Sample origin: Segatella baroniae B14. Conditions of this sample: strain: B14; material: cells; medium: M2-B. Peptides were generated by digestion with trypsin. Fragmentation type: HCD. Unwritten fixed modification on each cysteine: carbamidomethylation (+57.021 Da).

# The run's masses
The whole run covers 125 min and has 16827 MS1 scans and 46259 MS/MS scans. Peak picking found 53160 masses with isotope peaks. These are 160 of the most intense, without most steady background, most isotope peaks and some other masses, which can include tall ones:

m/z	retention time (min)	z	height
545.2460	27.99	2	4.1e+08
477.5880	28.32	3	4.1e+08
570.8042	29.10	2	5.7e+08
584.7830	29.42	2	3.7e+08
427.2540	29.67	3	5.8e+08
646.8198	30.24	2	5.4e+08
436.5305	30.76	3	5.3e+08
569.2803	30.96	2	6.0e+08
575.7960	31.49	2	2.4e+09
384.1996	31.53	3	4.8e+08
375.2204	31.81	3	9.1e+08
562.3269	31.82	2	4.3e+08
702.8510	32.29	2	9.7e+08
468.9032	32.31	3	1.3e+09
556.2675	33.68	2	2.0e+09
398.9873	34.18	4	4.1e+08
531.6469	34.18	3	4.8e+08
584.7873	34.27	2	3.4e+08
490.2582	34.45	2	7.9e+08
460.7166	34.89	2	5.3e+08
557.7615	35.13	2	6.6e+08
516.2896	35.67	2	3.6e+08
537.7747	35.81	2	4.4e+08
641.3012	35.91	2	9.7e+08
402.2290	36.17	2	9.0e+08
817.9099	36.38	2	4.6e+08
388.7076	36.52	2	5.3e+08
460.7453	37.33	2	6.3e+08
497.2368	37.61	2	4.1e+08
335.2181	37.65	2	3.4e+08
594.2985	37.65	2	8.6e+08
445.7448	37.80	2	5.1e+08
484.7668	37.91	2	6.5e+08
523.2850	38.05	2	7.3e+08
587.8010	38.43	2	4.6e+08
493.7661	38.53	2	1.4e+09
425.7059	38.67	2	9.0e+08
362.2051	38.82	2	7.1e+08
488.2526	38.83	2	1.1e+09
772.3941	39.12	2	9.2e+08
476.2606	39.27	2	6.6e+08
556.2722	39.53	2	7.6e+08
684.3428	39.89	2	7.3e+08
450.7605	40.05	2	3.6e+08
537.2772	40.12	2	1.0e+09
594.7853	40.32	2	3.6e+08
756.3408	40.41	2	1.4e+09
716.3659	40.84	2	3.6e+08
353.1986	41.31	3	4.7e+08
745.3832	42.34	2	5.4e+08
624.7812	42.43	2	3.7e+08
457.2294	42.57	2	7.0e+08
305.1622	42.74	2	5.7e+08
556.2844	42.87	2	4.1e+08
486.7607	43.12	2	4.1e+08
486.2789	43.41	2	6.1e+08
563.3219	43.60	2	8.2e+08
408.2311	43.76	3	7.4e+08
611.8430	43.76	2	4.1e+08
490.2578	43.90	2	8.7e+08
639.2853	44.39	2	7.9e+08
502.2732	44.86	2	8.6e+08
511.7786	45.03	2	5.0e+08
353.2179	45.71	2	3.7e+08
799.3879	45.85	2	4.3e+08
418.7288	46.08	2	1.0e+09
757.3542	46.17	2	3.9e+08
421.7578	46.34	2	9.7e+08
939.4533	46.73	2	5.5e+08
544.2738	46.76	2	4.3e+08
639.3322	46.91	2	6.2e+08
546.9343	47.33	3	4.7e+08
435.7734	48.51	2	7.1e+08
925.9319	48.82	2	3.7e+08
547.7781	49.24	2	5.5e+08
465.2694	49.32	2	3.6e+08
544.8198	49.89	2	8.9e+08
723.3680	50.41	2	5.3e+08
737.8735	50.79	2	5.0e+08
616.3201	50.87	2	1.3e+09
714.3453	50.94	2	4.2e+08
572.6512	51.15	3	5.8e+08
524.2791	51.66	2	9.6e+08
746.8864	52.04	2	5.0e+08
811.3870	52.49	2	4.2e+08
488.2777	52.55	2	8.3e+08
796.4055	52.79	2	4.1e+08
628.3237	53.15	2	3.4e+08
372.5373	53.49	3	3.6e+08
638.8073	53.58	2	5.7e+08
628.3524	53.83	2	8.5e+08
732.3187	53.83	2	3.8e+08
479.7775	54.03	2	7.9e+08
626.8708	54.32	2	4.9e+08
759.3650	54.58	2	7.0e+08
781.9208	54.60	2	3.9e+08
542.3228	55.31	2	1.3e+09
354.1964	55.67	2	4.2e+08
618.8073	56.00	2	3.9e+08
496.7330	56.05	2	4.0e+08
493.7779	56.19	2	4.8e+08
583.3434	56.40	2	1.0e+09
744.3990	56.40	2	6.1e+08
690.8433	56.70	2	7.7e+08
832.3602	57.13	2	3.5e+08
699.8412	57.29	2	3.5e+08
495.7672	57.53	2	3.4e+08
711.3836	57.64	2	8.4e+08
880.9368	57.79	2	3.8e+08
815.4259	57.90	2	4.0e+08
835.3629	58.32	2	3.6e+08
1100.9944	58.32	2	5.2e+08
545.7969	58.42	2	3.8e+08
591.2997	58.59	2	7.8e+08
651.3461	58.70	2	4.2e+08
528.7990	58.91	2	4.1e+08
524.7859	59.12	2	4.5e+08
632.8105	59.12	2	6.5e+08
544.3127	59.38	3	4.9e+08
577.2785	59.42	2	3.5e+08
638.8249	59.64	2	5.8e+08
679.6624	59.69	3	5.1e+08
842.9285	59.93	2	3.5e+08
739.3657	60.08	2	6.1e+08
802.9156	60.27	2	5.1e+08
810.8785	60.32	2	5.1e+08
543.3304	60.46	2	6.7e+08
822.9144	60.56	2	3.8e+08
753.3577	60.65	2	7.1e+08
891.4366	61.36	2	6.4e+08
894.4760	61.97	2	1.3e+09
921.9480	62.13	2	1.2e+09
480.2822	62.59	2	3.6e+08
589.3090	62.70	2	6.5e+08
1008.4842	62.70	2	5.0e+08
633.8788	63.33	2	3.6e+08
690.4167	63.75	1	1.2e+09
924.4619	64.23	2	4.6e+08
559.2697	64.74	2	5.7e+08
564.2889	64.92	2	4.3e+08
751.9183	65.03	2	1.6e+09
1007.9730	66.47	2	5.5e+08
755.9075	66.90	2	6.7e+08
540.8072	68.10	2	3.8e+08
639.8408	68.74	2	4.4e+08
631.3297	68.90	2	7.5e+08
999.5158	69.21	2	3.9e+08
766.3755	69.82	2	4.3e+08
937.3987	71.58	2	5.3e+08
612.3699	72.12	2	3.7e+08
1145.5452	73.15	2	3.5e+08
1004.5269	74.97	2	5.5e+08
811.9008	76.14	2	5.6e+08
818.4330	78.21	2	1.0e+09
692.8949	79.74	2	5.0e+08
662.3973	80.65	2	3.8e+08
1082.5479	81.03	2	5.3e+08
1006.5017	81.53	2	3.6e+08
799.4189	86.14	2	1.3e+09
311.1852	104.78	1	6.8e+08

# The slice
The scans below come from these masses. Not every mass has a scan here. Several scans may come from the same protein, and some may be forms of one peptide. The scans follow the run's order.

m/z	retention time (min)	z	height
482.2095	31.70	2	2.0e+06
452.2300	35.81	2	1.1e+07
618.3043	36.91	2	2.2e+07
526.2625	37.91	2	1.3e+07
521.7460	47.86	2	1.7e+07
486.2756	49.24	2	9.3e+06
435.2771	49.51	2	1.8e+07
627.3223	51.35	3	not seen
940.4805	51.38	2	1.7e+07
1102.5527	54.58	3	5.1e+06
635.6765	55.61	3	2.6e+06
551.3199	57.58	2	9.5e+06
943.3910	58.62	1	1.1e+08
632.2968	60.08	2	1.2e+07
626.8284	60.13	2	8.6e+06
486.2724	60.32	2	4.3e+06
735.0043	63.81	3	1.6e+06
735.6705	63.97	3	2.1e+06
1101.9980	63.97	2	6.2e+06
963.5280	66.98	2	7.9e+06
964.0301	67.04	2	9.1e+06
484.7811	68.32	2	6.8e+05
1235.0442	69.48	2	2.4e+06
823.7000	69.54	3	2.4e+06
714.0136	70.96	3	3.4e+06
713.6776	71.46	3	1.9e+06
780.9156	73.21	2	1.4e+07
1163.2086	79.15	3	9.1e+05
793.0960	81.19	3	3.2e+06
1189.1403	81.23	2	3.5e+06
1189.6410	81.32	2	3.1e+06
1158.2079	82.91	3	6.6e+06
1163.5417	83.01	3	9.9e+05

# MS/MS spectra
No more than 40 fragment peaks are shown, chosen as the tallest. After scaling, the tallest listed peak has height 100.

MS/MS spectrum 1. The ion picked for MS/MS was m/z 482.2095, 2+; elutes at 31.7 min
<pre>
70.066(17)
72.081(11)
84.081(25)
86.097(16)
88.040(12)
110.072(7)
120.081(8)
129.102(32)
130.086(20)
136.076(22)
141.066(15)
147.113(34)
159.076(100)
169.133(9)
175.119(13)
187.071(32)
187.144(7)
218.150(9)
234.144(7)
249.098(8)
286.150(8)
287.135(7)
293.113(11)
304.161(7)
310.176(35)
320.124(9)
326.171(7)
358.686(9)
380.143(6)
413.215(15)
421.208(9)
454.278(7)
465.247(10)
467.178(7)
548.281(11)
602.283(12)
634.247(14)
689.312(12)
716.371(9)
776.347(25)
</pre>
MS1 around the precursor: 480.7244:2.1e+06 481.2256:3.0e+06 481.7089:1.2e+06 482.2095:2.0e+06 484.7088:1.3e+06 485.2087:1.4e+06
Suggested sequence: DASSYEYK at M+1
Chance of being right: 99%
Competing matches: none close
From: TonB-dependent outer membrane receptor (PBR_0340, D8DXZ1, Segatella baroniae)
Peak identities:
mz,ion
84.081,imm K-NH3
88.040,a1+
129.102,y1-H2O+
130.086,y1-NH3+
136.076,imm Y
147.113,y1+
159.076,a2+
187.071,b2+
293.113,internal YE
310.176,y2+
380.143,internal SYE
421.208,y3-H2O+
467.178,internal SSYE
602.283,y4+
689.312,y5+
776.347,y6+

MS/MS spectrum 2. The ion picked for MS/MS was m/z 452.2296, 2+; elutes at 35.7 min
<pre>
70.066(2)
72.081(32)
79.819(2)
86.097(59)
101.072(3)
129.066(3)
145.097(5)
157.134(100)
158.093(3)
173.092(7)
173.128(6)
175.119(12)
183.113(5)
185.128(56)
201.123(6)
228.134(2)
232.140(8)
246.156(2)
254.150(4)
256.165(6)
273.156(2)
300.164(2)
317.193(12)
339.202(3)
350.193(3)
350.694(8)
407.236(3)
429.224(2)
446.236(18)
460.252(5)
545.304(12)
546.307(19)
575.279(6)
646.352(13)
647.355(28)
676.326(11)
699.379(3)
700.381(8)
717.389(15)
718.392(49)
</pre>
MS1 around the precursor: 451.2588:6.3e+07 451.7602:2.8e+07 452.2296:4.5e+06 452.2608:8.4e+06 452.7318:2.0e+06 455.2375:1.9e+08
Suggested sequence: GAVTDLDGR
Chance of being right: 99%
Competing matches: none close
From: TonB-dependent outer membrane receptor (PBR_0340, D8DXZ1, Segatella baroniae)
Peak identities:
mz,ion
72.081,imm V
86.097,imm L/I
101.072,a2+
129.066,b2+
158.093,y1-NH3+
175.119,y1+
228.134,b3+
232.140,y2+
460.252,y4+
575.279,y5+
676.326,y6+
Likely interfering peptide: ALATVEAAR (2+), giving b2+ 185.128, y2+ 246.156, b3+ 256.165, y3+ 317.193, y4+ 446.236, y5+ 545.304, y6+ 646.352, y7+ 717.389

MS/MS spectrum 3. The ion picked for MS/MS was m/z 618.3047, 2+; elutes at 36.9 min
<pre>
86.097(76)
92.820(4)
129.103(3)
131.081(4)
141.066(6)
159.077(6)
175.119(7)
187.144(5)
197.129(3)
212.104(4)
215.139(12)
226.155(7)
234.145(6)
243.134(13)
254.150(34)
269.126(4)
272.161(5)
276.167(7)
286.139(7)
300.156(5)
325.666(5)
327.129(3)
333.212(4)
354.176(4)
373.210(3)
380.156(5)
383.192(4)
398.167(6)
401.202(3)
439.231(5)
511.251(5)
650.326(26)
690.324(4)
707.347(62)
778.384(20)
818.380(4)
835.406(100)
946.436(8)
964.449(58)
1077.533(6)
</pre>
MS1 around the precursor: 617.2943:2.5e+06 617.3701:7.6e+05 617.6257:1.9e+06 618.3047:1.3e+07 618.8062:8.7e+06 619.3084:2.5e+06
Suggested sequence: GTIEGAGPNYTR
Chance of being right: 99%
Competing matches: none close
From: TonB-dependent outer membrane receptor (PBR_0340, D8DXZ1, Segatella baroniae)
Peak identities:
mz,ion
86.097,imm L/I
131.081,a2+
141.066,b2-H2O+
159.077,b2+
175.119,y1+
187.144,internal TI-CO
197.129,internal TI-H2O
212.104,internal PN
215.139,internal TI
243.134,internal IE
254.150,b3-H2O+
269.126,internal GPN
272.161,b3+
276.167,y2+
300.156,internal IEG
354.176,y6++
373.210,a4+
383.192,b4-H2O+
401.202,b4+
439.231,y3+
511.251,b6-H2O+
650.326,y5+
690.324,y6-NH3+
707.347,y6+
778.384,y7+
818.380,y8-NH3+
835.406,y8+
946.436,y9-H2O+
964.449,y9+
1077.533,y10+

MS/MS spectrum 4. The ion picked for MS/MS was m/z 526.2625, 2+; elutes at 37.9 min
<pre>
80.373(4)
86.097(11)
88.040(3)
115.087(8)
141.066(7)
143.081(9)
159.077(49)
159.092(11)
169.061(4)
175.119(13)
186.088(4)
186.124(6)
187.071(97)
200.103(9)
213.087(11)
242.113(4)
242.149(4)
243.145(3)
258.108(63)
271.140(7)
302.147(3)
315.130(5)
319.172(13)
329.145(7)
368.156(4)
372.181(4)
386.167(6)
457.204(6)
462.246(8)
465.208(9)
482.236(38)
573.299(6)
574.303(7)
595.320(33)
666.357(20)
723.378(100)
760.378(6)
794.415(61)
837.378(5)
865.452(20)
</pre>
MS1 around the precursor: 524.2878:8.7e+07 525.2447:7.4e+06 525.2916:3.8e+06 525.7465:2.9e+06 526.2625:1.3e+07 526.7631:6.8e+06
Suggested sequence: DAAAGAIYGSR
Chance of being right: 99%
Competing matches: none close
From: TonB-dependent outer membrane receptor (PBR_0340, D8DXZ1, Segatella baroniae)
Peak identities:
mz,ion
86.097,imm L/I
88.040,a1+
115.087,internal AA-CO
143.081,internal AA
159.077,a2+
169.061,b2-H2O+
175.119,y1+
187.071,b2+
200.103,internal AAG
242.149,internal GAI
258.108,b3+
271.140,internal AAAG
302.147,y3-NH3+
319.172,y3+
329.145,b4+
368.156,b5-H2O+
386.167,b5+
457.204,b6+
465.208,y4-NH3+
482.236,y4+
595.320,y5+
666.357,y6+
723.378,y7+
794.415,y8+
865.452,y9+

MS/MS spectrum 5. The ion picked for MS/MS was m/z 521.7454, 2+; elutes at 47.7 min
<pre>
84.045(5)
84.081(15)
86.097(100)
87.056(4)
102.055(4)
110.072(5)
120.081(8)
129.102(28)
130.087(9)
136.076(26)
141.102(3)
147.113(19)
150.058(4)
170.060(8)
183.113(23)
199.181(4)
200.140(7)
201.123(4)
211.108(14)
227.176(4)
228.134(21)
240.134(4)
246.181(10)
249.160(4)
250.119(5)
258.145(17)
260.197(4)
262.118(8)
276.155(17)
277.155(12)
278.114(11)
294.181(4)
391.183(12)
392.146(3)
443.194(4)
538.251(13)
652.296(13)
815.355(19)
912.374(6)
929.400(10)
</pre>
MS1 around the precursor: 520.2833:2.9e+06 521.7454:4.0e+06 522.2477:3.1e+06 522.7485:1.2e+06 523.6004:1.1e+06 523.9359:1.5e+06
Suggested sequence: LNYNFDEK
Chance of being right: 99%
Competing matches: none close
From: TonB-dependent outer membrane receptor (PBR_0340, D8DXZ1, Segatella baroniae)
Peak identities:
mz,ion
84.045,imm E-H2O
84.081,imm K-NH3
86.097,imm L/I
87.056,imm N
102.055,imm E
120.081,imm F
129.102,y1-H2O+
130.087,y1-NH3+
136.076,imm Y
147.113,y1+
200.140,a2+
211.108,b2-NH3+
228.134,b2+
250.119,internal NY-CO
258.145,y2-H2O+
262.118,internal NF
276.155,y2+
278.114,internal NY
391.183,y3+
392.146,internal FDE
538.251,y4+
815.355,y6+
912.374,y7-NH3+
929.400,y7+

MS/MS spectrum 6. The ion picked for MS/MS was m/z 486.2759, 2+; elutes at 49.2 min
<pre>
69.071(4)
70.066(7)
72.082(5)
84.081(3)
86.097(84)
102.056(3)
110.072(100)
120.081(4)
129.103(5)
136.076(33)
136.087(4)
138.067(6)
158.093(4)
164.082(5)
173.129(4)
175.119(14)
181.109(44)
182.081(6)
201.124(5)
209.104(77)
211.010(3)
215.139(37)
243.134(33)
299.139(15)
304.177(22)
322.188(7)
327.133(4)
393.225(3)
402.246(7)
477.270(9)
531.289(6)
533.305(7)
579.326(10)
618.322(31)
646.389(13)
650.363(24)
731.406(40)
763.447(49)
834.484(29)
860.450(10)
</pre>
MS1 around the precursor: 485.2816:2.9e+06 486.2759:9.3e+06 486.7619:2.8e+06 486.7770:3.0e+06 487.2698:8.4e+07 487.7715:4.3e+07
Suggested sequence: HALASFIGR
Chance of being right: 99%
Competing matches: none close
From: TonB-dependent outer membrane receptor (PBR_0340, D8DXZ1, Segatella baroniae)
Peak identities:
mz,ion
86.097,imm L/I
110.072,imm H
120.081,imm F
158.093,y1-NH3+
175.119,y1+
181.109,a2+
209.104,b2+
304.177,b3-H2O+
322.188,b3+
393.225,b4+
477.270,prec-H2O++
579.326,y5+
650.363,y6+
763.447,y7+
834.484,y8+
Likely interfering peptide: IEISELNR (2+), giving b2+ 243.134, y3+ 402.246, y4+ 531.289, y5+ 618.322, y6+ 731.406, y7+ 860.450

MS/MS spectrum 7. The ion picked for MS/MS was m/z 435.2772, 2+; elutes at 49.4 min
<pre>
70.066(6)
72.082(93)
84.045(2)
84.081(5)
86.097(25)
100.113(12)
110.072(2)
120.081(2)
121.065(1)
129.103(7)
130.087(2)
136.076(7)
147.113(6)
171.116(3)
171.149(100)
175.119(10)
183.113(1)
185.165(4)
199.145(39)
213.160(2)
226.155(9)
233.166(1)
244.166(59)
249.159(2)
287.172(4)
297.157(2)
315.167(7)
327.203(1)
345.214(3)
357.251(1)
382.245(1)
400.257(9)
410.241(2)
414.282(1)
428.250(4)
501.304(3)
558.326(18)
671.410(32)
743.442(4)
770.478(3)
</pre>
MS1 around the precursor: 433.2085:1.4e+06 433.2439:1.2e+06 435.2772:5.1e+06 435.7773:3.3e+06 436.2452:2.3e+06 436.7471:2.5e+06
Suggested sequence: VVLGSGLPK
Chance of being right: 99%
Competing matches: none close
From: TonB-dependent outer membrane receptor (PBR_0340, D8DXZ1, Segatella baroniae)
Peak identities:
mz,ion
70.066,imm P
72.082,imm V
84.081,imm K-NH3
86.097,imm L/I
129.103,y1-H2O+
130.087,y1-NH3+
147.113,y1+
171.149,a2+
185.165,internal VL-CO
199.145,b2+
213.160,internal VL
226.155,y2-H2O+
244.166,y2+
315.167,internal LGSG
327.203,y7-H2O++
357.251,y3+
501.304,y5+
558.326,y6+
671.410,y7+
770.478,y8+

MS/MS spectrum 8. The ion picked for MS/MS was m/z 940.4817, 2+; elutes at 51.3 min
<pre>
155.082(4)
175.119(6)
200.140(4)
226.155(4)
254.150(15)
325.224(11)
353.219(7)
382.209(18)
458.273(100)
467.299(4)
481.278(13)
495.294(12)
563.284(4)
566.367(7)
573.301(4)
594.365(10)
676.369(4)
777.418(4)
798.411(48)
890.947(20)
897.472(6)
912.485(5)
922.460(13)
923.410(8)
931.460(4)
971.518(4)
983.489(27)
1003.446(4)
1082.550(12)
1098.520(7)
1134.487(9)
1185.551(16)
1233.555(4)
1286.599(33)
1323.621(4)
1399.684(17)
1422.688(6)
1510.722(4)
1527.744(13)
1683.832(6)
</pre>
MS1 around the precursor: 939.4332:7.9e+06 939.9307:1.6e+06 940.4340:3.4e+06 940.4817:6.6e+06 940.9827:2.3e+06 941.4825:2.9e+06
Suggested sequence: VPGVQITSDGQPGADPSVR
Chance of being right: 99%
Competing matches: none close
From: TonB-dependent outer membrane receptor (PBR_0340, D8DXZ1, Segatella baroniae)
Peak identities:
mz,ion
155.082,internal PG
175.119,y1+
226.155,a3+
254.150,b3+
325.224,a4+
353.219,b4+
382.209,internal PGVQ
458.273,y4+
481.278,b5+
495.294,internal PGVQI
566.367,a6+
573.301,y5+
594.365,b6+
798.411,y8+
890.947,y18++
897.472,b9+
983.489,y10+
1082.550,b11+
1098.520,y11+
1185.551,y12+
1286.599,y13+
1399.684,y14+
1422.688,b15+
1510.722,y15-NH3+
1527.744,y15+
1683.832,y17+

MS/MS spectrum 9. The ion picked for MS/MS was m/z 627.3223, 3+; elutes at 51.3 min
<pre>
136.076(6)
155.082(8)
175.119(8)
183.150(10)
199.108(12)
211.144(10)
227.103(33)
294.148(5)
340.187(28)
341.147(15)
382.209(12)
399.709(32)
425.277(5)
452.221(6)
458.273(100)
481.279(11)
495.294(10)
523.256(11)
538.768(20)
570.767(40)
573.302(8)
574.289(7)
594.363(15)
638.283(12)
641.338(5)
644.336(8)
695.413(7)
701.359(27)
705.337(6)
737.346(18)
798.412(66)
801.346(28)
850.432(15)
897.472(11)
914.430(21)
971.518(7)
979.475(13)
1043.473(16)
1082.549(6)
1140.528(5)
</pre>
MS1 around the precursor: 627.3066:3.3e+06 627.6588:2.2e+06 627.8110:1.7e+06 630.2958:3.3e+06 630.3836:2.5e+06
The same neutral mass as scan 8, in a different charge state and at about the same time. Recurring here: that scan's b5+, b6+, b9+, b11+, y1+, y4+, y5+ and y8+.
Suggested sequence: VPGVQITSDGQPGADPSVR
Chance of being right: 99%
Competing matches: none close
From: TonB-dependent outer membrane receptor (PBR_0340, D8DXZ1, Segatella baroniae)
Peak identities:
mz,ion
155.082,internal PG
175.119,y1+
341.147,internal PGAD
382.209,internal PGVQ
399.709,y8++
458.273,y4+
481.279,b5+
495.294,internal PGVQI
573.302,y5+
594.363,b6+
644.336,y6+
695.413,b7+
701.359,y7+
798.412,y8+
897.472,b9+
1082.549,b11+
Likely interfering peptide: LPEIYDASAM(ox)K (2+), giving b2+ 211.144, y2+ 294.148, b3+ 340.187, y4+ 452.221, y5+ 523.256, y6+ 638.283, y7+ 801.346, y8+ 914.430, y9+ 1043.473, y10+ 1140.528

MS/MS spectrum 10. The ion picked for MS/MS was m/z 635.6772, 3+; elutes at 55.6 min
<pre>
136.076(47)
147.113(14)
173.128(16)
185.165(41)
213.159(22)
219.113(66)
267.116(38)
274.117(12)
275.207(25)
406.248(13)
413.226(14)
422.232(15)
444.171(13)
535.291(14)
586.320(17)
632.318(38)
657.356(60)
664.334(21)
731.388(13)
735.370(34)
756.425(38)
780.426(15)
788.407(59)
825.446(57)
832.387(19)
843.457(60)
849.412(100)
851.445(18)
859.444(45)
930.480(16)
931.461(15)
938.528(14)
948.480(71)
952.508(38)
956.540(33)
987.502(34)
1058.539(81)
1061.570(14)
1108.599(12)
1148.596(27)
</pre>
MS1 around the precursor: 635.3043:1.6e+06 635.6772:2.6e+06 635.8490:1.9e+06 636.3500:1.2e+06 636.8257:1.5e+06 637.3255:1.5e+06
Suggested sequence: KADLTGAVSIVNAEEMKK at M+1
Chance of being right: 99%
Competing matches: none close
From: TonB-dependent outer membrane receptor (PBR_0340, D8DXZ1, Segatella baroniae)
Peak identities:
mz,ion
147.113,y1+
185.165,internal IV-CO
213.159,internal IV
275.207,y2+
406.248,y3+
413.226,b9-H2O++
422.232,b9++
444.171,internal NAEE
535.291,y4+
586.320,b6+
657.356,b7+
664.334,y5+
735.370,y6+
756.425,b8+
825.446,b9-H2O+
832.387,y7-NH3+
843.457,b9+
849.412,y7+
931.461,y8-NH3+
938.528,b10-H2O+
948.480,y8+
952.508,prec++
956.540,b10+
1061.570,y9+
1148.596,y10+

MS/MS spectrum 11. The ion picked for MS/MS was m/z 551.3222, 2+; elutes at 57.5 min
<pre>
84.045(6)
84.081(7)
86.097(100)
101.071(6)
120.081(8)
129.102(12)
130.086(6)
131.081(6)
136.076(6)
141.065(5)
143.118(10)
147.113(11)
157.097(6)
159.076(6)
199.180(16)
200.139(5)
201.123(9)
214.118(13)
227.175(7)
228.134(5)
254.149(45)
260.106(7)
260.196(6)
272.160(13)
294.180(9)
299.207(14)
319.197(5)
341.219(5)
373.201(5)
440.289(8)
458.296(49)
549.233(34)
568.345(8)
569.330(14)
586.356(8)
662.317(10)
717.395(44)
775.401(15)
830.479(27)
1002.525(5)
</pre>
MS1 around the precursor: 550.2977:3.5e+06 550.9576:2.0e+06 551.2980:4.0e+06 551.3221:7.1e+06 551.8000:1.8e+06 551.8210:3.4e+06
Suggested sequence: GTLLMQPTIK
Chance of being right: 99%
Competing matches: none close
From: TonB-dependent outer membrane receptor (PBR_0340, D8DXZ1, Segatella baroniae)
Peak identities:
mz,ion
84.045,imm Q-NH3
84.081,imm K-NH3
86.097,imm L/I
101.071,imm Q
129.102,y1-H2O+
130.086,y1-NH3+
131.081,a2+
141.065,b2-H2O+
147.113,y1+
159.076,b2+
199.180,internal LL-CO
227.175,internal LL
254.149,b3-H2O+
260.106,internal MQ
260.196,y2+
272.160,b3+
440.289,y4-H2O+
458.296,y4+
568.345,y5-H2O+
569.330,y5-NH3+
586.356,y5+
717.395,y6+
830.479,y7+

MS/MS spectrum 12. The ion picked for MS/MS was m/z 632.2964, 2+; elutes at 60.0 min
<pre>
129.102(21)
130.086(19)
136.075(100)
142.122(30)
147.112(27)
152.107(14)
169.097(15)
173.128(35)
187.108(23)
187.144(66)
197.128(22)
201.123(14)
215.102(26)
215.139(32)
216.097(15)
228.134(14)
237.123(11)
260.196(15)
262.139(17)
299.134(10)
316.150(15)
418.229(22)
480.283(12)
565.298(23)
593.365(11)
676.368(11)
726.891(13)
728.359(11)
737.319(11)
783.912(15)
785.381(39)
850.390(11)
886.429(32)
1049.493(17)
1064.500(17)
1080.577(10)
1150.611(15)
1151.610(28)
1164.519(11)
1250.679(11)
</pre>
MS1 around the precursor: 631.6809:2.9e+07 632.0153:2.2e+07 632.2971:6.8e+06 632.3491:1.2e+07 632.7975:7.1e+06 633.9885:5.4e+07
Suggested sequence: VDYTGYFGVDK
Chance of being right: 99%
Competing matches: none close
From: TonB-dependent outer membrane receptor (PBR_0340, D8DXZ1, Segatella baroniae)
Peak identities:
mz,ion
129.102,y1-H2O+
130.086,y1-NH3+
136.075,imm Y
147.112,y1+
187.108,a2+
215.102,b2+
262.139,y2+
418.229,y4+
565.298,y5+
728.359,y6+
785.381,y7+
886.429,y8+
1049.493,y9+
1164.519,y10+

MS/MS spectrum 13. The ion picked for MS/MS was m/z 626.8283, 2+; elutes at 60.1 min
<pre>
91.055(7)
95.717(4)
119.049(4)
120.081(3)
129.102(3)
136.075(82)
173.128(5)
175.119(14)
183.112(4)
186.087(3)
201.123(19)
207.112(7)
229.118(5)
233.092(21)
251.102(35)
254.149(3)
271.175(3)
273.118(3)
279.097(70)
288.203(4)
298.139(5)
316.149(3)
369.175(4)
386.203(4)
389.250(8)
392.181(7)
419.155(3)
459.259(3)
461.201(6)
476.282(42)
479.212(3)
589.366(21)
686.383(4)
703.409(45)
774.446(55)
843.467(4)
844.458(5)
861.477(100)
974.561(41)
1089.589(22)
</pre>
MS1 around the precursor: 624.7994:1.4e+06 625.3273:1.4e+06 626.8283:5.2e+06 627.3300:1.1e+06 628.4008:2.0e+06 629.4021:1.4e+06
Suggested sequence: YDLSANISTLR
Chance of being right: 99%
Competing matches: none close
From: TonB-dependent outer membrane receptor (PBR_0340, D8DXZ1, Segatella baroniae)
Peak identities:
mz,ion
136.075,imm Y
173.128,internal LS-CO
175.119,y1+
183.112,internal LS-H2O
186.087,internal AN
201.123,internal LS
229.118,internal DL
251.102,a2+
271.175,y2-NH3+
273.118,internal SAN
279.097,b2+
288.203,y2+
298.139,internal DLS-H2O
316.149,internal DLS
386.203,internal LSAN
389.250,y3+
392.181,b3+
459.259,y4-NH3+
461.201,b4-H2O+
476.282,y4+
479.212,b4+
589.366,y5+
686.383,y6-NH3+
703.409,y6+
774.446,y7+
843.467,y8-H2O+
844.458,y8-NH3+
861.477,y8+
974.561,y9+
1089.589,y10+

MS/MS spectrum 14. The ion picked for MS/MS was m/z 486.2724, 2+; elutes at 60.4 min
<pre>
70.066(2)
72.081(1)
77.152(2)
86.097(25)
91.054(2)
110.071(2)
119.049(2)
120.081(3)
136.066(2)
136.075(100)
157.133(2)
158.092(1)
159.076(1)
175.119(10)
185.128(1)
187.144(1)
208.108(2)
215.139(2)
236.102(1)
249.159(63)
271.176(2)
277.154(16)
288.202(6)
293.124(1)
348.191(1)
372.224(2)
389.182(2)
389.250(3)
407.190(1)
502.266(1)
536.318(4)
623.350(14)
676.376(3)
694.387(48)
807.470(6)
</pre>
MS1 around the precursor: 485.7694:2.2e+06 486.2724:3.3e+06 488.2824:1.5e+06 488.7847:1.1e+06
Suggested sequence: YLASFTIR at M+1
Chance of being right: 90%
Competing matches: none close
Peak identities:
mz,ion
86.097,imm L/I
120.081,imm F
136.075,imm Y
157.133,internal LA-CO
158.092,y1-NH3+
159.076,internal AS
175.119,y1+
185.128,internal LA
187.144,internal TI-CO
215.139,internal TI
249.159,a2+
271.176,y2-NH3+
277.154,b2+
288.202,y2+
348.191,b3+
372.224,y3-NH3+
389.250,y3+
407.190,internal ASFT
536.318,y4+
623.350,y5+
676.376,y6-H2O+
694.387,y6+
807.470,y7+

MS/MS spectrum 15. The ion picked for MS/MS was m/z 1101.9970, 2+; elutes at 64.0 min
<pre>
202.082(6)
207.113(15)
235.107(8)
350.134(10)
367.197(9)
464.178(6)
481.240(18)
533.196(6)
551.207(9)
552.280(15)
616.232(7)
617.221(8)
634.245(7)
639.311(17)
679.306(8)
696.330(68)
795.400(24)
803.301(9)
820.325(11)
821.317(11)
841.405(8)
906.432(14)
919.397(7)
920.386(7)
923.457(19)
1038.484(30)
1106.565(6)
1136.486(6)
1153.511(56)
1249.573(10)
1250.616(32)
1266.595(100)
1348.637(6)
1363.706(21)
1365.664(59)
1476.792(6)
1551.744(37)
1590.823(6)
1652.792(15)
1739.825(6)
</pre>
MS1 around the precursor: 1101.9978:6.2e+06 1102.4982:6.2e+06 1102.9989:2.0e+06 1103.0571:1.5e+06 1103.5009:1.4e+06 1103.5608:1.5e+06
Suggested sequence: AYDNSTWVLDDQVGSANGYK
Chance of being right: 99%
Competing matches: none close
From: TonB-dependent outer membrane receptor (PBR_0340, D8DXZ1, Segatella baroniae)
Peak identities:
mz,ion
202.082,internal NS
207.113,a2+
235.107,b2+
350.134,b3+
367.197,y3+
464.178,b4+
481.240,y4+
533.196,b5-H2O+
551.207,b5+
552.280,y5+
634.245,b6-H2O+
639.311,y6+
679.306,y7-NH3+
696.330,y7+
795.400,y8+
820.325,b7-H2O+
821.317,b7-NH3+
906.432,y9-NH3+
919.397,b8-H2O+
920.386,b8-NH3+
923.457,y9+
1038.484,y10+
1136.486,y11-NH3+
1153.511,y11+
1249.573,y12-NH3+
1266.595,y12+
1348.637,y13-NH3+
1365.664,y13+
1551.744,y14+
1652.792,y15+
1739.825,y16+
Likely interfering peptide: ANEADLNIIGSGSTEINGSITK (2+), giving b8+ 841.405, y11+ 1106.565, y13+ 1250.616, y14+ 1363.706, y15+ 1476.792, y16+ 1590.823

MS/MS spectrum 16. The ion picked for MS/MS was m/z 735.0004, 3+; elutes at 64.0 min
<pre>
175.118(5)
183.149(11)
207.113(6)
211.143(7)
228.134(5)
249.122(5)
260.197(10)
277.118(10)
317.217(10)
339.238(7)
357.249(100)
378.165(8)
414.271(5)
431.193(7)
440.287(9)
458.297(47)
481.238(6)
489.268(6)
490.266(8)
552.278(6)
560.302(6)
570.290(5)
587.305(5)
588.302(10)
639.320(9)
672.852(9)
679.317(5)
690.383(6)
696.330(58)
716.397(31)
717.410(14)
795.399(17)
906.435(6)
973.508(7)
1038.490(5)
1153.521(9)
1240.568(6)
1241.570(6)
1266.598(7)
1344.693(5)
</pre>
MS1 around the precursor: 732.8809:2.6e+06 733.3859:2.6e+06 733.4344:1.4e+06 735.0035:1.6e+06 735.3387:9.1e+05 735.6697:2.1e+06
Same neutral mass as scan 15, in a different charge state and at about the same time. Recurring here: that scan's y4+, y5+, y6+, y7+, y8+, y10+, y11+ and y12+.
Suggested sequence: AYDNSTWVLDDQVGSANGYK
Chance of being right: 90%
Competing matches: none close
From: TonB-dependent outer membrane receptor (PBR_0340, D8DXZ1, Segatella baroniae)
Peak identities:
mz,ion
207.113,a2+
481.238,y4+
552.278,y5+
639.320,y6+
679.317,y7-NH3+
696.330,y7+
795.399,y8+
906.435,y9-NH3+
1038.490,y10+
1153.521,y11+
1266.598,y12+

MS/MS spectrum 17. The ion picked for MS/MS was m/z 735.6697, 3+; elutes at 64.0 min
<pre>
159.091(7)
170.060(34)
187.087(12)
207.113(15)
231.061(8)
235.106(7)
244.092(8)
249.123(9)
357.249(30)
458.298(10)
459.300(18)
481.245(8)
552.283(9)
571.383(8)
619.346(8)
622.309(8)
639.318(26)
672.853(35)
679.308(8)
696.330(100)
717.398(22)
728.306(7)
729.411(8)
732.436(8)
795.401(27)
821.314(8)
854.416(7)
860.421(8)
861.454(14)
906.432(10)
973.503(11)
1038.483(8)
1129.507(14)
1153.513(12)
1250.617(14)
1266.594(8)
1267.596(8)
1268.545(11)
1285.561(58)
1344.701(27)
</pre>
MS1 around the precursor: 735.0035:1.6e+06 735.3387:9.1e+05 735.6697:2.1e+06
Suggested sequence: AYDNSTWVLDDQVGSANGYK at M+2
Chance of being right: 80%
Competing matches: AYDN(deam)STWVLDDQVGSANGYK at M+1 - 5%
From: TonB-dependent outer membrane receptor (PBR_0340, D8DXZ1, Segatella baroniae)
Peak identities, taking the likeliest candidate:
mz,ion
159.091,imm W
207.113,a2+
235.106,b2+
481.245,y4+
552.283,y5+
639.318,y6+
679.308,y7-NH3+
696.330,y7+
795.401,y8+
821.314,b7-NH3+
906.432,y9-NH3+
1038.483,y10+
1153.513,y11+
1266.594,y12+
1267.596,y12+ 13C

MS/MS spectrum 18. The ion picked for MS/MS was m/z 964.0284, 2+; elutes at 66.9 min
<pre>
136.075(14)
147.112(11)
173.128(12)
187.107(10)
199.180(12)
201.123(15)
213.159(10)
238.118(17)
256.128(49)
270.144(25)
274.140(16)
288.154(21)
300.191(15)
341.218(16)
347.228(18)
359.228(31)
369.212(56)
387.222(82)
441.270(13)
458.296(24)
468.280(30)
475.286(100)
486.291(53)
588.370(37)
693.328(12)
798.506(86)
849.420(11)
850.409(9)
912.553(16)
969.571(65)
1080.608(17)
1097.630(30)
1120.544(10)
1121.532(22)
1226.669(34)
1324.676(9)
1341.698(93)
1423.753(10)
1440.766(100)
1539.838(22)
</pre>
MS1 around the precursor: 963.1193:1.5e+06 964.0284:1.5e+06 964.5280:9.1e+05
Suggested sequence: VSSLVVDEQGNPLIGATVK at M+1
Chance of being right: 99%
Competing matches: none close
From: TonB-dependent outer membrane receptor (PBR_0340, D8DXZ1, Segatella baroniae)
Peak identities:
mz,ion
147.112,y1+
173.128,internal SL-CO
187.107,b2+
201.123,internal SL
213.159,internal LV
256.128,b3-H2O+
270.144,internal SSL-H2O
274.140,b3+
288.154,internal SSL
300.191,internal SLV
347.228,y3+
359.228,a4+
369.212,b4-H2O+
387.222,b4+
458.296,a5+
468.280,b5-H2O+
475.286,y5+
486.291,b5+
588.370,y6+
798.506,y8+
912.553,y9+
969.571,y10+
1080.608,y11-NH3+
1097.630,y11+
1226.669,y12+
1324.676,y13-NH3+
1341.698,y13+
1440.766,y14+
1539.838,y15+

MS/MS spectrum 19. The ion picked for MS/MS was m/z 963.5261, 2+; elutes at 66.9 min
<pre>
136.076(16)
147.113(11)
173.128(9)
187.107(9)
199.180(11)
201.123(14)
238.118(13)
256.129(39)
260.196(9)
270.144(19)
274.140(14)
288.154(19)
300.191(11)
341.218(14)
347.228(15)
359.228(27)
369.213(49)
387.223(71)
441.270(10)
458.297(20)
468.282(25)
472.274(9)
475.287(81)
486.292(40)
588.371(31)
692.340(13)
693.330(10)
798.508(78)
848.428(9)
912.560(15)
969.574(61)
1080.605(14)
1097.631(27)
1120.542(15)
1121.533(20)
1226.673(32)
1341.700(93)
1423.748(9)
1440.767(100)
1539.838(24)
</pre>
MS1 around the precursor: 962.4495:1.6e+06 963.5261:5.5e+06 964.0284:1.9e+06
Suggested sequence: VSSLVVDEQGNPLIGATVK
Chance of being right: 99%
Competing matches: none close
From: TonB-dependent outer membrane receptor (PBR_0340, D8DXZ1, Segatella baroniae)
Peak identities:
mz,ion
147.113,y1+
173.128,internal SL-CO
187.107,b2+
201.123,internal SL
256.129,b3-H2O+
270.144,internal SSL-H2O
274.140,b3+
288.154,internal SSL
300.191,internal SLV
347.228,y3+
359.228,a4+
369.213,b4-H2O+
387.223,b4+
458.297,a5+
468.282,b5-H2O+
475.287,y5+
486.292,b5+
588.371,y6+
798.508,y8+
969.574,y10+
1080.605,y11-NH3+
1097.631,y11+
1226.673,y12+
1341.700,y13+
1423.748,y14-NH3+
1440.767,y14+
1539.838,y15+

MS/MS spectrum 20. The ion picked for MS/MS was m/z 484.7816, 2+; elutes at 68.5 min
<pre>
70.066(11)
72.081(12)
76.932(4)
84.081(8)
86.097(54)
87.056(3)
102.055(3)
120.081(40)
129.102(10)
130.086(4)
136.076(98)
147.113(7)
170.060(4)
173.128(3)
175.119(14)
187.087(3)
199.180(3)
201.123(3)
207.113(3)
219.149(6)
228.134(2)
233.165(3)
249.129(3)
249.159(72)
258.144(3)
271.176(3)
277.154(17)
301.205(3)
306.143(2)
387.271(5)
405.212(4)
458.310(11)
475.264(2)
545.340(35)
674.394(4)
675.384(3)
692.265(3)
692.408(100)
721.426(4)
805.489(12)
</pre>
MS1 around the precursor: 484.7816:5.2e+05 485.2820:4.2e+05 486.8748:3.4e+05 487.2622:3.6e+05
Suggested sequence: YLFSAVIR
Chance of being right: 99%
Competing matches: none close
From: TonB-dependent outer membrane receptor (PBR_0340, D8DXZ1, Segatella baroniae)
Peak identities:
mz,ion
72.081,imm V
86.097,imm L/I
120.081,imm F
136.076,imm Y
175.119,y1+
249.159,a2+
258.144,internal SAV
271.176,y2-NH3+
277.154,b2+
306.143,internal FSA
387.271,y3+
405.212,internal FSAV
458.310,y4+
545.340,y5+
674.394,y6-H2O+
675.384,y6-NH3+
692.408,y6+
805.489,y7+

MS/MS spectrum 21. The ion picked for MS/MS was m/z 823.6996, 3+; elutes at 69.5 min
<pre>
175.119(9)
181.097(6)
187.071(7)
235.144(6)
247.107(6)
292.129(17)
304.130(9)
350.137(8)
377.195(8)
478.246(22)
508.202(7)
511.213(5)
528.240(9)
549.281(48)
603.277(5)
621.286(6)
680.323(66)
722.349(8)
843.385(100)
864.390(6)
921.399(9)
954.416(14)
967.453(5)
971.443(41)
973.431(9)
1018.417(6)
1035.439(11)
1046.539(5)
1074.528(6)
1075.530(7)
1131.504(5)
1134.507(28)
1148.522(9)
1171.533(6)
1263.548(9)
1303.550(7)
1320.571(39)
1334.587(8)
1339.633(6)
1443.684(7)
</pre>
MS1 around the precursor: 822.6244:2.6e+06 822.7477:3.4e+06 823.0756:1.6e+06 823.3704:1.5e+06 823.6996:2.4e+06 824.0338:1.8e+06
Suggested sequence: ASYGELGNENIGEYQYMATMAR at M+1
Chance of being right: 99%
Competing matches: none close
From: TonB-dependent outer membrane receptor (PBR_0340, D8DXZ1, Segatella baroniae)
Peak identities:
mz,ion
175.119,y1+
187.071,internal GE
292.129,internal YQ
304.130,b3-H2O+
350.137,internal YGE
377.195,y3+
478.246,y4+
508.202,b5+
549.281,y5+
603.277,b6-H2O+
621.286,b6+
680.323,y6+
843.385,y7+
921.399,b9+
954.416,y8-NH3+
971.443,y8+
1018.417,b10-NH3+
1035.439,b10+
1131.504,b11-NH3+
1134.507,y9+
1148.522,b11+
1263.548,y10+
1303.550,y11-NH3+
1320.571,y11+
1334.587,b13+

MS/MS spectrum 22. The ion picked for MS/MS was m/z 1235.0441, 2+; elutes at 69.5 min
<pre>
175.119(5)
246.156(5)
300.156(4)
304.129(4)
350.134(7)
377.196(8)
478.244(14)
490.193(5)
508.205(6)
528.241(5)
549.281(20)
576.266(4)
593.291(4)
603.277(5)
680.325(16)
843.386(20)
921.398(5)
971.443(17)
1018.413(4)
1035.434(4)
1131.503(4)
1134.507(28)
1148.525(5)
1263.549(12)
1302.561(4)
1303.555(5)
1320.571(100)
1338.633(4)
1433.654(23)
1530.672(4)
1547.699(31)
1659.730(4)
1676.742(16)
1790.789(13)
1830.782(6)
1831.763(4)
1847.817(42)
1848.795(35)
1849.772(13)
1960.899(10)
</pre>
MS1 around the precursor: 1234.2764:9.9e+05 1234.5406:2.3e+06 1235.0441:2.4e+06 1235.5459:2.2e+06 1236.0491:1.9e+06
Suggested sequence: ASYGELGNENIGEYQYMATMAR at M+1
Chance of being right: 99%
Competing matches: none close
From: TonB-dependent outer membrane receptor (PBR_0340, D8DXZ1, Segatella baroniae)
Peak identities:
mz,ion
175.119,y1+
246.156,y2+
300.156,internal GEL
304.129,b3-H2O+
350.134,internal YGE
377.196,y3+
478.244,y4+
490.193,b5-H2O+
508.205,b5+
549.281,y5+
603.277,b6-H2O+
680.325,y6+
843.386,y7+
921.398,b9+
971.443,y8+
1018.413,b10-NH3+
1035.434,b10+
1131.503,b11-NH3+
1134.507,y9+
1148.525,b11+
1263.549,y10+
1302.561,y11-H2O+
1303.555,y11-NH3+
1320.571,y11+
1433.654,y12+
1530.672,y13-NH3+
1547.699,y13+
1676.742,y14+
1790.789,y15+
1830.782,y16-NH3+
1847.817,y16+
1960.899,y17+

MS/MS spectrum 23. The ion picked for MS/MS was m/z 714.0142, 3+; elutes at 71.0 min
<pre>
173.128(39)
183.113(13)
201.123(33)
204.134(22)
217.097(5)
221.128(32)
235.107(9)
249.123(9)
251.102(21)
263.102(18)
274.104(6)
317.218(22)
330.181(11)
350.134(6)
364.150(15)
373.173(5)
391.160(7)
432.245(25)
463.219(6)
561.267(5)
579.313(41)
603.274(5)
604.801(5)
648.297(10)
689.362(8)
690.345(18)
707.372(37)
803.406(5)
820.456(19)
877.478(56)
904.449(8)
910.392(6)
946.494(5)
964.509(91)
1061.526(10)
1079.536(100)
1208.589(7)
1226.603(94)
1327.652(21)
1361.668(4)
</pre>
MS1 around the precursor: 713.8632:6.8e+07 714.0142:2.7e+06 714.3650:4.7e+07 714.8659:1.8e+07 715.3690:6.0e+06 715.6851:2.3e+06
Suggested sequence: DYSDALIENTLTYDGHIAK at M+1
Chance of being right: 60%
Competing matches: none close
From: TonB-dependent outer membrane receptor (PBR_0340, D8DXZ1, Segatella baroniae), if the peptide is right
Peak identities:
mz,ion
201.123,y2-NH3+
251.102,a2+
803.406,y7+
904.449,y8+
1361.668,y12+

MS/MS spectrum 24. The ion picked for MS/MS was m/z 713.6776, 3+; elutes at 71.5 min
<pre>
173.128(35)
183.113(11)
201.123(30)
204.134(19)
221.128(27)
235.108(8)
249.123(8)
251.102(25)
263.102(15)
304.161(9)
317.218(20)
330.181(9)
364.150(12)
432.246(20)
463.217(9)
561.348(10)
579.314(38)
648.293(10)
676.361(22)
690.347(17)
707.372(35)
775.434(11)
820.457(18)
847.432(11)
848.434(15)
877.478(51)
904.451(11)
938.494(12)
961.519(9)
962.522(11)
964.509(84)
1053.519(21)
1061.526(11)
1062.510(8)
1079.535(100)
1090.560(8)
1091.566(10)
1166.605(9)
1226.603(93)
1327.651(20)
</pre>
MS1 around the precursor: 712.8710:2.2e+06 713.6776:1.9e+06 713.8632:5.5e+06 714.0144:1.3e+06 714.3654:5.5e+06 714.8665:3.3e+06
Suggested sequence: DYSDALIENTLTYDGHIAK
Chance of being right: 60%
Competing matches: none close
From: TonB-dependent outer membrane receptor (PBR_0340, D8DXZ1, Segatella baroniae), if the peptide is right
Peak identities:
mz,ion
201.123,y2-NH3+
251.102,a2+
904.451,y8+
Likely interfering peptide: VTFDSGLQFDLGK (2+), giving y2+ 204.134, y3+ 317.218, y4+ 432.246, b4+ 463.217, y5+ 579.314, y6+ 707.372, y7+ 820.457, y8+ 877.478, y9+ 964.509, y10+ 1079.535, y11+ 1226.603, y12+ 1327.651

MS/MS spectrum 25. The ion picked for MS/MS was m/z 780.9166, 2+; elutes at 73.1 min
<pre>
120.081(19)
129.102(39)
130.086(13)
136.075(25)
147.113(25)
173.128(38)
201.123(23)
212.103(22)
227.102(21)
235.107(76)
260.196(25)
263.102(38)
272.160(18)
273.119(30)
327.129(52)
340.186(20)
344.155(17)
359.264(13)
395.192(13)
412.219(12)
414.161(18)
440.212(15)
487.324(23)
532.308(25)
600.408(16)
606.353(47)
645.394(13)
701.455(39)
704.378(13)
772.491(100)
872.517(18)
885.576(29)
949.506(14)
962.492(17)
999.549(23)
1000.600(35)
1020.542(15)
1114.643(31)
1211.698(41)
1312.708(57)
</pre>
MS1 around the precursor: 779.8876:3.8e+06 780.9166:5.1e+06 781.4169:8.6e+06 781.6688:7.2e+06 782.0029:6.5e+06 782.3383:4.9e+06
Suggested sequence: DFSPNDIATIQVLK
Chance of being right: 99%
Competing matches: none close
From: TonB-dependent outer membrane receptor (PBR_0340, D8DXZ1, Segatella baroniae)
Peak identities:
mz,ion
120.081,imm F
129.102,y1-H2O+
130.086,y1-NH3+
147.113,y1+
212.103,internal PN
235.107,a2+
260.196,y2+
263.102,b2+
327.129,internal PND
359.264,y3+
414.161,internal SPND
440.212,internal PNDI
487.324,y4+
600.408,y5+
606.353,y11++
701.455,y6+
772.491,y7+
885.576,y8+
1000.600,y9+
1114.643,y10+
1211.698,y11+
Likely interfering peptide: ASNAPELFAKPDIDGGLIGGASLK (3+), giving b3+ 273.119, b4+ 344.155, y6+ 532.308, y7+ 645.394, y10+ 872.517, y14+ 1312.708

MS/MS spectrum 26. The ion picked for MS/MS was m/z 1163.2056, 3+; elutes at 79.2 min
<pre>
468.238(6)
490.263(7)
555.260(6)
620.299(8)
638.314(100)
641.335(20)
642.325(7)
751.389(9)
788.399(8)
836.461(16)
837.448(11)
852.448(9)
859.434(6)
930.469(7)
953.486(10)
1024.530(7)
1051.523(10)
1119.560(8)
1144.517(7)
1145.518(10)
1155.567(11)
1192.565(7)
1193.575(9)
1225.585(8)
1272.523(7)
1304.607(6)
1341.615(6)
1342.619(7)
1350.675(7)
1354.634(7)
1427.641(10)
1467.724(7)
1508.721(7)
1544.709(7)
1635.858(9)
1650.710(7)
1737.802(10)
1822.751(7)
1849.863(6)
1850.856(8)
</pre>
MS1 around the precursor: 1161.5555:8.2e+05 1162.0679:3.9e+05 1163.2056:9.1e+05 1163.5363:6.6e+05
Suggested sequence: GVYDVM(ox)NADQYSQYLGQALENSATTIPSGYSK at M+1
Chance of being right: 85%
Competing matches: none close
From: TonB-dependent outer membrane receptor (PBR_0340, D8DXZ1, Segatella baroniae)
Peak identities:
mz,ion
468.238,y9-H2O++
620.299,y6-H2O+
638.314,y6+
751.389,y7+
852.448,y8+
953.486,y9+
1024.530,y10+
1225.585,y12+
1272.523,b11+
1354.634,y13+
1467.724,y14+

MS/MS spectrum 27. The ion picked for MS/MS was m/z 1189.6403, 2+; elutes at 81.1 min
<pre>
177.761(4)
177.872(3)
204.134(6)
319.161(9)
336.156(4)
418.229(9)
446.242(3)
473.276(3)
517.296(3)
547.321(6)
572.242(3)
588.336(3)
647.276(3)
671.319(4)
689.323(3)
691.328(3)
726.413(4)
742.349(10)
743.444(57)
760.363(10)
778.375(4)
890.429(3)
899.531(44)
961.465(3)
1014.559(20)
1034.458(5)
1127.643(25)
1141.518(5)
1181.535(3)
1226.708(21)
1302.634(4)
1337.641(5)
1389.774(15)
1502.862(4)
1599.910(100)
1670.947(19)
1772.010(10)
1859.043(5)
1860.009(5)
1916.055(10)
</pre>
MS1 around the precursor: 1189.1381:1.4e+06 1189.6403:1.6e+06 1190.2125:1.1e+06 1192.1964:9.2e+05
Suggested sequence: GIGSFGSTAPLYVIDGVPVGTTIR at M+1
Chance of being right: 99%
Competing matches: none close
From: TonB-dependent outer membrane receptor (PBR_0340, D8DXZ1, Segatella baroniae)
Peak identities:
mz,ion
473.276,y4-NH3+
547.321,y5+
689.323,b8-H2O+
726.413,y7-NH3+
743.444,y7+
760.363,b9-H2O+
778.375,b9+
899.531,y9+
1014.559,y10+
1127.643,y11+
1226.708,y12+
1389.774,y13+
1502.862,y14+
1599.910,y15+
1670.947,y16+
1772.010,y17+
1859.043,y18+
1916.055,y19+

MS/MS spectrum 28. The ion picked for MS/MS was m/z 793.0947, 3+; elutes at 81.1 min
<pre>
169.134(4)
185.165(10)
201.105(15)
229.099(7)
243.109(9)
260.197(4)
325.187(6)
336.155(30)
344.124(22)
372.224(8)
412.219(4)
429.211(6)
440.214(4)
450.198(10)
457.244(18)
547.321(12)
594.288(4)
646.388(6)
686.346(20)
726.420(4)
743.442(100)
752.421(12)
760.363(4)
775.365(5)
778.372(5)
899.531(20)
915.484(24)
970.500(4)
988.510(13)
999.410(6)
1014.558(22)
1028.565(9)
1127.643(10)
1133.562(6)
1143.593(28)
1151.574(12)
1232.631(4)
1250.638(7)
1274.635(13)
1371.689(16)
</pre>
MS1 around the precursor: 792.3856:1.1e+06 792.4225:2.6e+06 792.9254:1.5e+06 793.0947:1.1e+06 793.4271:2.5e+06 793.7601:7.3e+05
Suggested sequence: GIGSFGSTAPLYVIDGVPVGTTIR
Chance of being right: 90%
Competing matches: none close
From: TonB-dependent outer membrane receptor (PBR_0340, D8DXZ1, Segatella baroniae)
Peak identities:
mz,ion
372.224,y7++
547.321,y5+
646.388,y6+
726.420,y7-NH3+
743.442,y7+
760.363,b9-H2O+
778.372,b9+
899.531,y9+
970.500,b11-H2O+
988.510,b11+
1014.558,y10+
1127.643,y11+
1133.562,b12-H2O+
1151.574,b12+
1232.631,b13-H2O+
1250.638,b13+
Likely interfering peptide: VLPMDIYSEYLIK (2+), giving y2+ 260.197, y6+ 752.421, y7+ 915.484, y8+ 1028.565, y9+ 1143.593, y10+ 1274.635, y11+ 1371.689

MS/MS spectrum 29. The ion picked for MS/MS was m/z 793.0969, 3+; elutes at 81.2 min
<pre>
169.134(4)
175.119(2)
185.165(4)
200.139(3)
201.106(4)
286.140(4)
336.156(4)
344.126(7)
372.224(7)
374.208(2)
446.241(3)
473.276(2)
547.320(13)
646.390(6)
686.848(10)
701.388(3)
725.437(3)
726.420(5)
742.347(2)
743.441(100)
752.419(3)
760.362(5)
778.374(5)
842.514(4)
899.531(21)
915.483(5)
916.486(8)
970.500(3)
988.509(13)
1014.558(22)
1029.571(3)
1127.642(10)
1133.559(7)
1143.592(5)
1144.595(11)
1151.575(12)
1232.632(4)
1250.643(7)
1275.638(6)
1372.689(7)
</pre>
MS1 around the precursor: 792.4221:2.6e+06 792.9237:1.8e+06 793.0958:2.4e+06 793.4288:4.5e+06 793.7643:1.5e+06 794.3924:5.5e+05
The same precursor as scan 28 and at about the same time. Shared peaks include scan 28's b13+, y5+, y6+, y7+, y7++, y9+, y10+ and y11+.
Suggested sequence: GIGSFGSTAPLYVIDGVPVGTTIR
Chance of being right: 90%
Competing matches: none close
From: TonB-dependent outer membrane receptor (PBR_0340, D8DXZ1, Segatella baroniae)
Peak identities:
mz,ion
175.119,y1+
200.139,a3+
286.140,internal IDG
372.224,y7++
374.208,internal PLY
473.276,y4-NH3+
547.320,y5+
646.390,y6+
701.388,internal PLYVID
725.437,y7-H2O+
726.420,y7-NH3+
743.441,y7+
760.362,b9-H2O+
778.374,b9+
842.514,y8+
899.531,y9+
970.500,b11-H2O+
988.509,b11+
1014.558,y10+
1127.642,y11+
1133.559,b12-H2O+
1151.575,b12+
1232.632,b13-H2O+
1250.643,b13+

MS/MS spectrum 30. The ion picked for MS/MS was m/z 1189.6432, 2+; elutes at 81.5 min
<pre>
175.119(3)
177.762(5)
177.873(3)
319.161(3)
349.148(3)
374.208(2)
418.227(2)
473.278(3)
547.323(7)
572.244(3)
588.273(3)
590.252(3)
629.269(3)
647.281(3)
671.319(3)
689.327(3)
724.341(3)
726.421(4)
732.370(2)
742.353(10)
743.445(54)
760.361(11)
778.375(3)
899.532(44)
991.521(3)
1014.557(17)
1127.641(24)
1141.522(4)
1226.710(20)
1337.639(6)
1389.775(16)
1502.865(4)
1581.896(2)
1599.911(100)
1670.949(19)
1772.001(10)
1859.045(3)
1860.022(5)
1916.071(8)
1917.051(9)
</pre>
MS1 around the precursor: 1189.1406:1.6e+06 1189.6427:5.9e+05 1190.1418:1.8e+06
Suggested sequence: GIGSFGSTAPLYVIDGVPVGTTIR at M+1
Chance of being right: 99%
Competing matches: none close
From: TonB-dependent outer membrane receptor (PBR_0340, D8DXZ1, Segatella baroniae)
Peak identities:
mz,ion
175.119,y1+
349.148,internal GSFG
374.208,internal PLY
473.278,y4-NH3+
547.323,y5+
588.273,b7-H2O+
689.327,b8-H2O+
726.421,y7-NH3+
743.445,y7+
760.361,b9-H2O+
778.375,b9+
899.532,y9+
1014.557,y10+
1127.641,y11+
1226.710,y12+
1389.775,y13+
1502.865,y14+
1581.896,y15-H2O+
1599.911,y15+
1670.949,y16+
1772.001,y17+
1859.045,y18+
1916.071,y19+

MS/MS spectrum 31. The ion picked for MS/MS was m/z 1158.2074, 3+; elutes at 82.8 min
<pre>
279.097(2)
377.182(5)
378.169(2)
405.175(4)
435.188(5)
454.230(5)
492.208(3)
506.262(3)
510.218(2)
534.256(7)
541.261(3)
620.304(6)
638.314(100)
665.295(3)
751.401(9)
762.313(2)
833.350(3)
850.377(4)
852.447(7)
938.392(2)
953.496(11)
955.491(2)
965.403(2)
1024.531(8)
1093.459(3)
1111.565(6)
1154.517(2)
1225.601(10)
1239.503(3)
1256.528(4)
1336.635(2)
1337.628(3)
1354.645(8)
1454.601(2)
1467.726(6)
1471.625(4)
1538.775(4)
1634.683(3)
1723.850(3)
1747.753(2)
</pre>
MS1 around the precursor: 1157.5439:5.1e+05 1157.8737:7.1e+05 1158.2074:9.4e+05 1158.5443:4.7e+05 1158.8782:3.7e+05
Suggested sequence: GVYDVMNADQYSQYLGQALENSATTIPSGYSK at M+2
Chance of being right: 99%
Competing matches: none close
From: TonB-dependent outer membrane receptor (PBR_0340, D8DXZ1, Segatella baroniae)
Peak identities:
mz,ion
279.097,internal YD
378.169,internal VYD
405.175,internal PSGY
435.188,b4+
454.230,y4+
492.208,internal PSGYS
506.262,a5+
534.256,b5+
541.261,y5+
620.304,y6-H2O+
638.314,y6+
665.295,b6+
751.401,y7+
762.313,b7-NH3+
833.350,b8-NH3+
850.377,b8+
852.447,y8+
953.496,y9+
965.403,b9+
1024.531,y10+
1093.459,b10+
1111.565,y11+
1225.601,y12+
1239.503,b11-NH3+
1256.528,b11+
1336.635,y13-H2O+
1337.628,y13-NH3+
1354.645,y13+
1454.601,b13-NH3+
1467.726,y14+
1471.625,b13+
1538.775,y15+
1634.683,b14+
1723.850,y17+
1747.753,b15+

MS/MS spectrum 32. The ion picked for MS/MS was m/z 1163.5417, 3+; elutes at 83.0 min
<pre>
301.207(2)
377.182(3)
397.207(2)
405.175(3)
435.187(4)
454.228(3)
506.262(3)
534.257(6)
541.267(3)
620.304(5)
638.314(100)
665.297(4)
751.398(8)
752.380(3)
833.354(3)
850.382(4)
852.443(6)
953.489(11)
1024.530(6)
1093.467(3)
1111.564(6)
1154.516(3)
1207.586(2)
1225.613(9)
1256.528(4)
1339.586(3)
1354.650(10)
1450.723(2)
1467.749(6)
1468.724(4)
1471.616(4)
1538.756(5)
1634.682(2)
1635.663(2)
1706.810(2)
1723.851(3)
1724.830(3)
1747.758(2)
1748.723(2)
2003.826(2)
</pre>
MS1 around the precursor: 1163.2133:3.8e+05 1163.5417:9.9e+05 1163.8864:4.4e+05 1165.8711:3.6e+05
Suggested sequence: GVYDVM(ox)NADQYSQYLGQALENSATTIPSGYSK at M+2
Chance of being right: 90%
Competing matches: none close
From: TonB-dependent outer membrane receptor (PBR_0340, D8DXZ1, Segatella baroniae)
Peak identities:
mz,ion
397.207,y3+
405.175,internal PSGY
435.187,b4+
454.228,y4+
506.262,a5+
534.257,b5+
541.267,y5+
620.304,y6-H2O+
638.314,y6+
751.398,y7+
852.443,y8+
953.489,y9+
1024.530,y10+
1111.564,y11+
1207.586,y12-H2O+
1225.613,y12+
1354.650,y13+
1450.723,y14-NH3+
1467.749,y14+
1538.756,y15+
1706.810,y17-NH3+
1723.851,y17+

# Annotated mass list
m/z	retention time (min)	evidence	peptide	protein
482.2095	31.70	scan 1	DASSYEYK at M+1	TonB-dependent outer membrane receptor (D8DXZ1)
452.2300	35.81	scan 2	GAVTDLDGR	TonB-dependent outer membrane receptor (D8DXZ1)
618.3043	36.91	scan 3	GTIEGAGPNYTR	TonB-dependent outer membrane receptor (D8DXZ1)
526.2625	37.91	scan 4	DAAAGAIYGSR	TonB-dependent outer membrane receptor (D8DXZ1)
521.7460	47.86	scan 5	LNYNFDEK	TonB-dependent outer membrane receptor (D8DXZ1)
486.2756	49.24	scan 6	HALASFIGR	TonB-dependent outer membrane receptor (D8DXZ1)
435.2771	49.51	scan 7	VVLGSGLPK	TonB-dependent outer membrane receptor (D8DXZ1)
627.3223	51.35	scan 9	VPGVQITSDGQPGADPSVR	TonB-dependent outer membrane receptor (D8DXZ1)
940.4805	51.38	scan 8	VPGVQITSDGQPGADPSVR	TonB-dependent outer membrane receptor (D8DXZ1)
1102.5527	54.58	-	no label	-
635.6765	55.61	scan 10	KADLTGAVSIVNAEEMKK at M+1	TonB-dependent outer membrane receptor (D8DXZ1)
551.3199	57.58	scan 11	GTLLMQPTIK	TonB-dependent outer membrane receptor (D8DXZ1)
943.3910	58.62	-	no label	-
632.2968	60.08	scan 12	VDYTGYFGVDK	TonB-dependent outer membrane receptor (D8DXZ1)
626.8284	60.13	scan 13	YDLSANISTLR	TonB-dependent outer membrane receptor (D8DXZ1)
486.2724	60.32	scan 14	YLASFTIR at M+1	-
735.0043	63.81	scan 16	AYDNSTWVLDDQVGSANGYK	TonB-dependent outer membrane receptor (D8DXZ1)
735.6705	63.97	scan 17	AYDNSTWVLDDQVGSANGYK at M+2 (uncertain)	TonB-dependent outer membrane receptor (D8DXZ1)
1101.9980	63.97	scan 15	AYDNSTWVLDDQVGSANGYK	TonB-dependent outer membrane receptor (D8DXZ1)
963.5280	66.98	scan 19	VSSLVVDEQGNPLIGATVK	TonB-dependent outer membrane receptor (D8DXZ1)
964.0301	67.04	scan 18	VSSLVVDEQGNPLIGATVK at M+1	TonB-dependent outer membrane receptor (D8DXZ1)
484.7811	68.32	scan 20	YLFSAVIR	TonB-dependent outer membrane receptor (D8DXZ1)
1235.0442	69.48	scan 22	ASYGELGNENIGEYQYMATMAR at M+1	TonB-dependent outer membrane receptor (D8DXZ1)
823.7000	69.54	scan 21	ASYGELGNENIGEYQYMATMAR at M+1	TonB-dependent outer membrane receptor (D8DXZ1)
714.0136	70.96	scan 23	DYSDALIENTLTYDGHIAK at M+1 (uncertain)	TonB-dependent outer membrane receptor (D8DXZ1), if the peptide is right
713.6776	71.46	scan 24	DYSDALIENTLTYDGHIAK (uncertain)	TonB-dependent outer membrane receptor (D8DXZ1), if the peptide is right
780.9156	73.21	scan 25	DFSPNDIATIQVLK	TonB-dependent outer membrane receptor (D8DXZ1)
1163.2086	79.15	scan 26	GVYDVM(ox)NADQYSQYLGQALENSATTIPSGYSK at M+1	TonB-dependent outer membrane receptor (D8DXZ1)
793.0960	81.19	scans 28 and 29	GIGSFGSTAPLYVIDGVPVGTTIR	TonB-dependent outer membrane receptor (D8DXZ1)
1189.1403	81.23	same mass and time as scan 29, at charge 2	GIGSFGSTAPLYVIDGVPVGTTIR	TonB-dependent outer membrane receptor (D8DXZ1)
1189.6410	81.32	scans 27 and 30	GIGSFGSTAPLYVIDGVPVGTTIR at M+1	TonB-dependent outer membrane receptor (D8DXZ1)
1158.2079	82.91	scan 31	GVYDVMNADQYSQYLGQALENSATTIPSGYSK at M+2	TonB-dependent outer membrane receptor (D8DXZ1)
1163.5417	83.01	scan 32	GVYDVM(ox)NADQYSQYLGQALENSATTIPSGYSK at M+2	TonB-dependent outer membrane receptor (D8DXZ1)

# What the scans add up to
- Scans 1, 2, 3, 4, 5, 6, 7, 8, 9, 10, 11, 12, 13, 15, 16, 17, 18, 19, 20, 21, 22, 25, 26, 27, 28, 29, 30, 31 and 32: 19 peptides of TonB-dependent outer membrane receptor (PBR_0340, D8DXZ1, Segatella baroniae). These scans cover residues 29-47, 54-62, 118-135, 149-167, 170-218, 239-249, 253-284, 337-348, 400-429, 592-624, 669-690, 794-804 and 886-894 of its 1060 residues. Scans 23 and 24 may belong here too.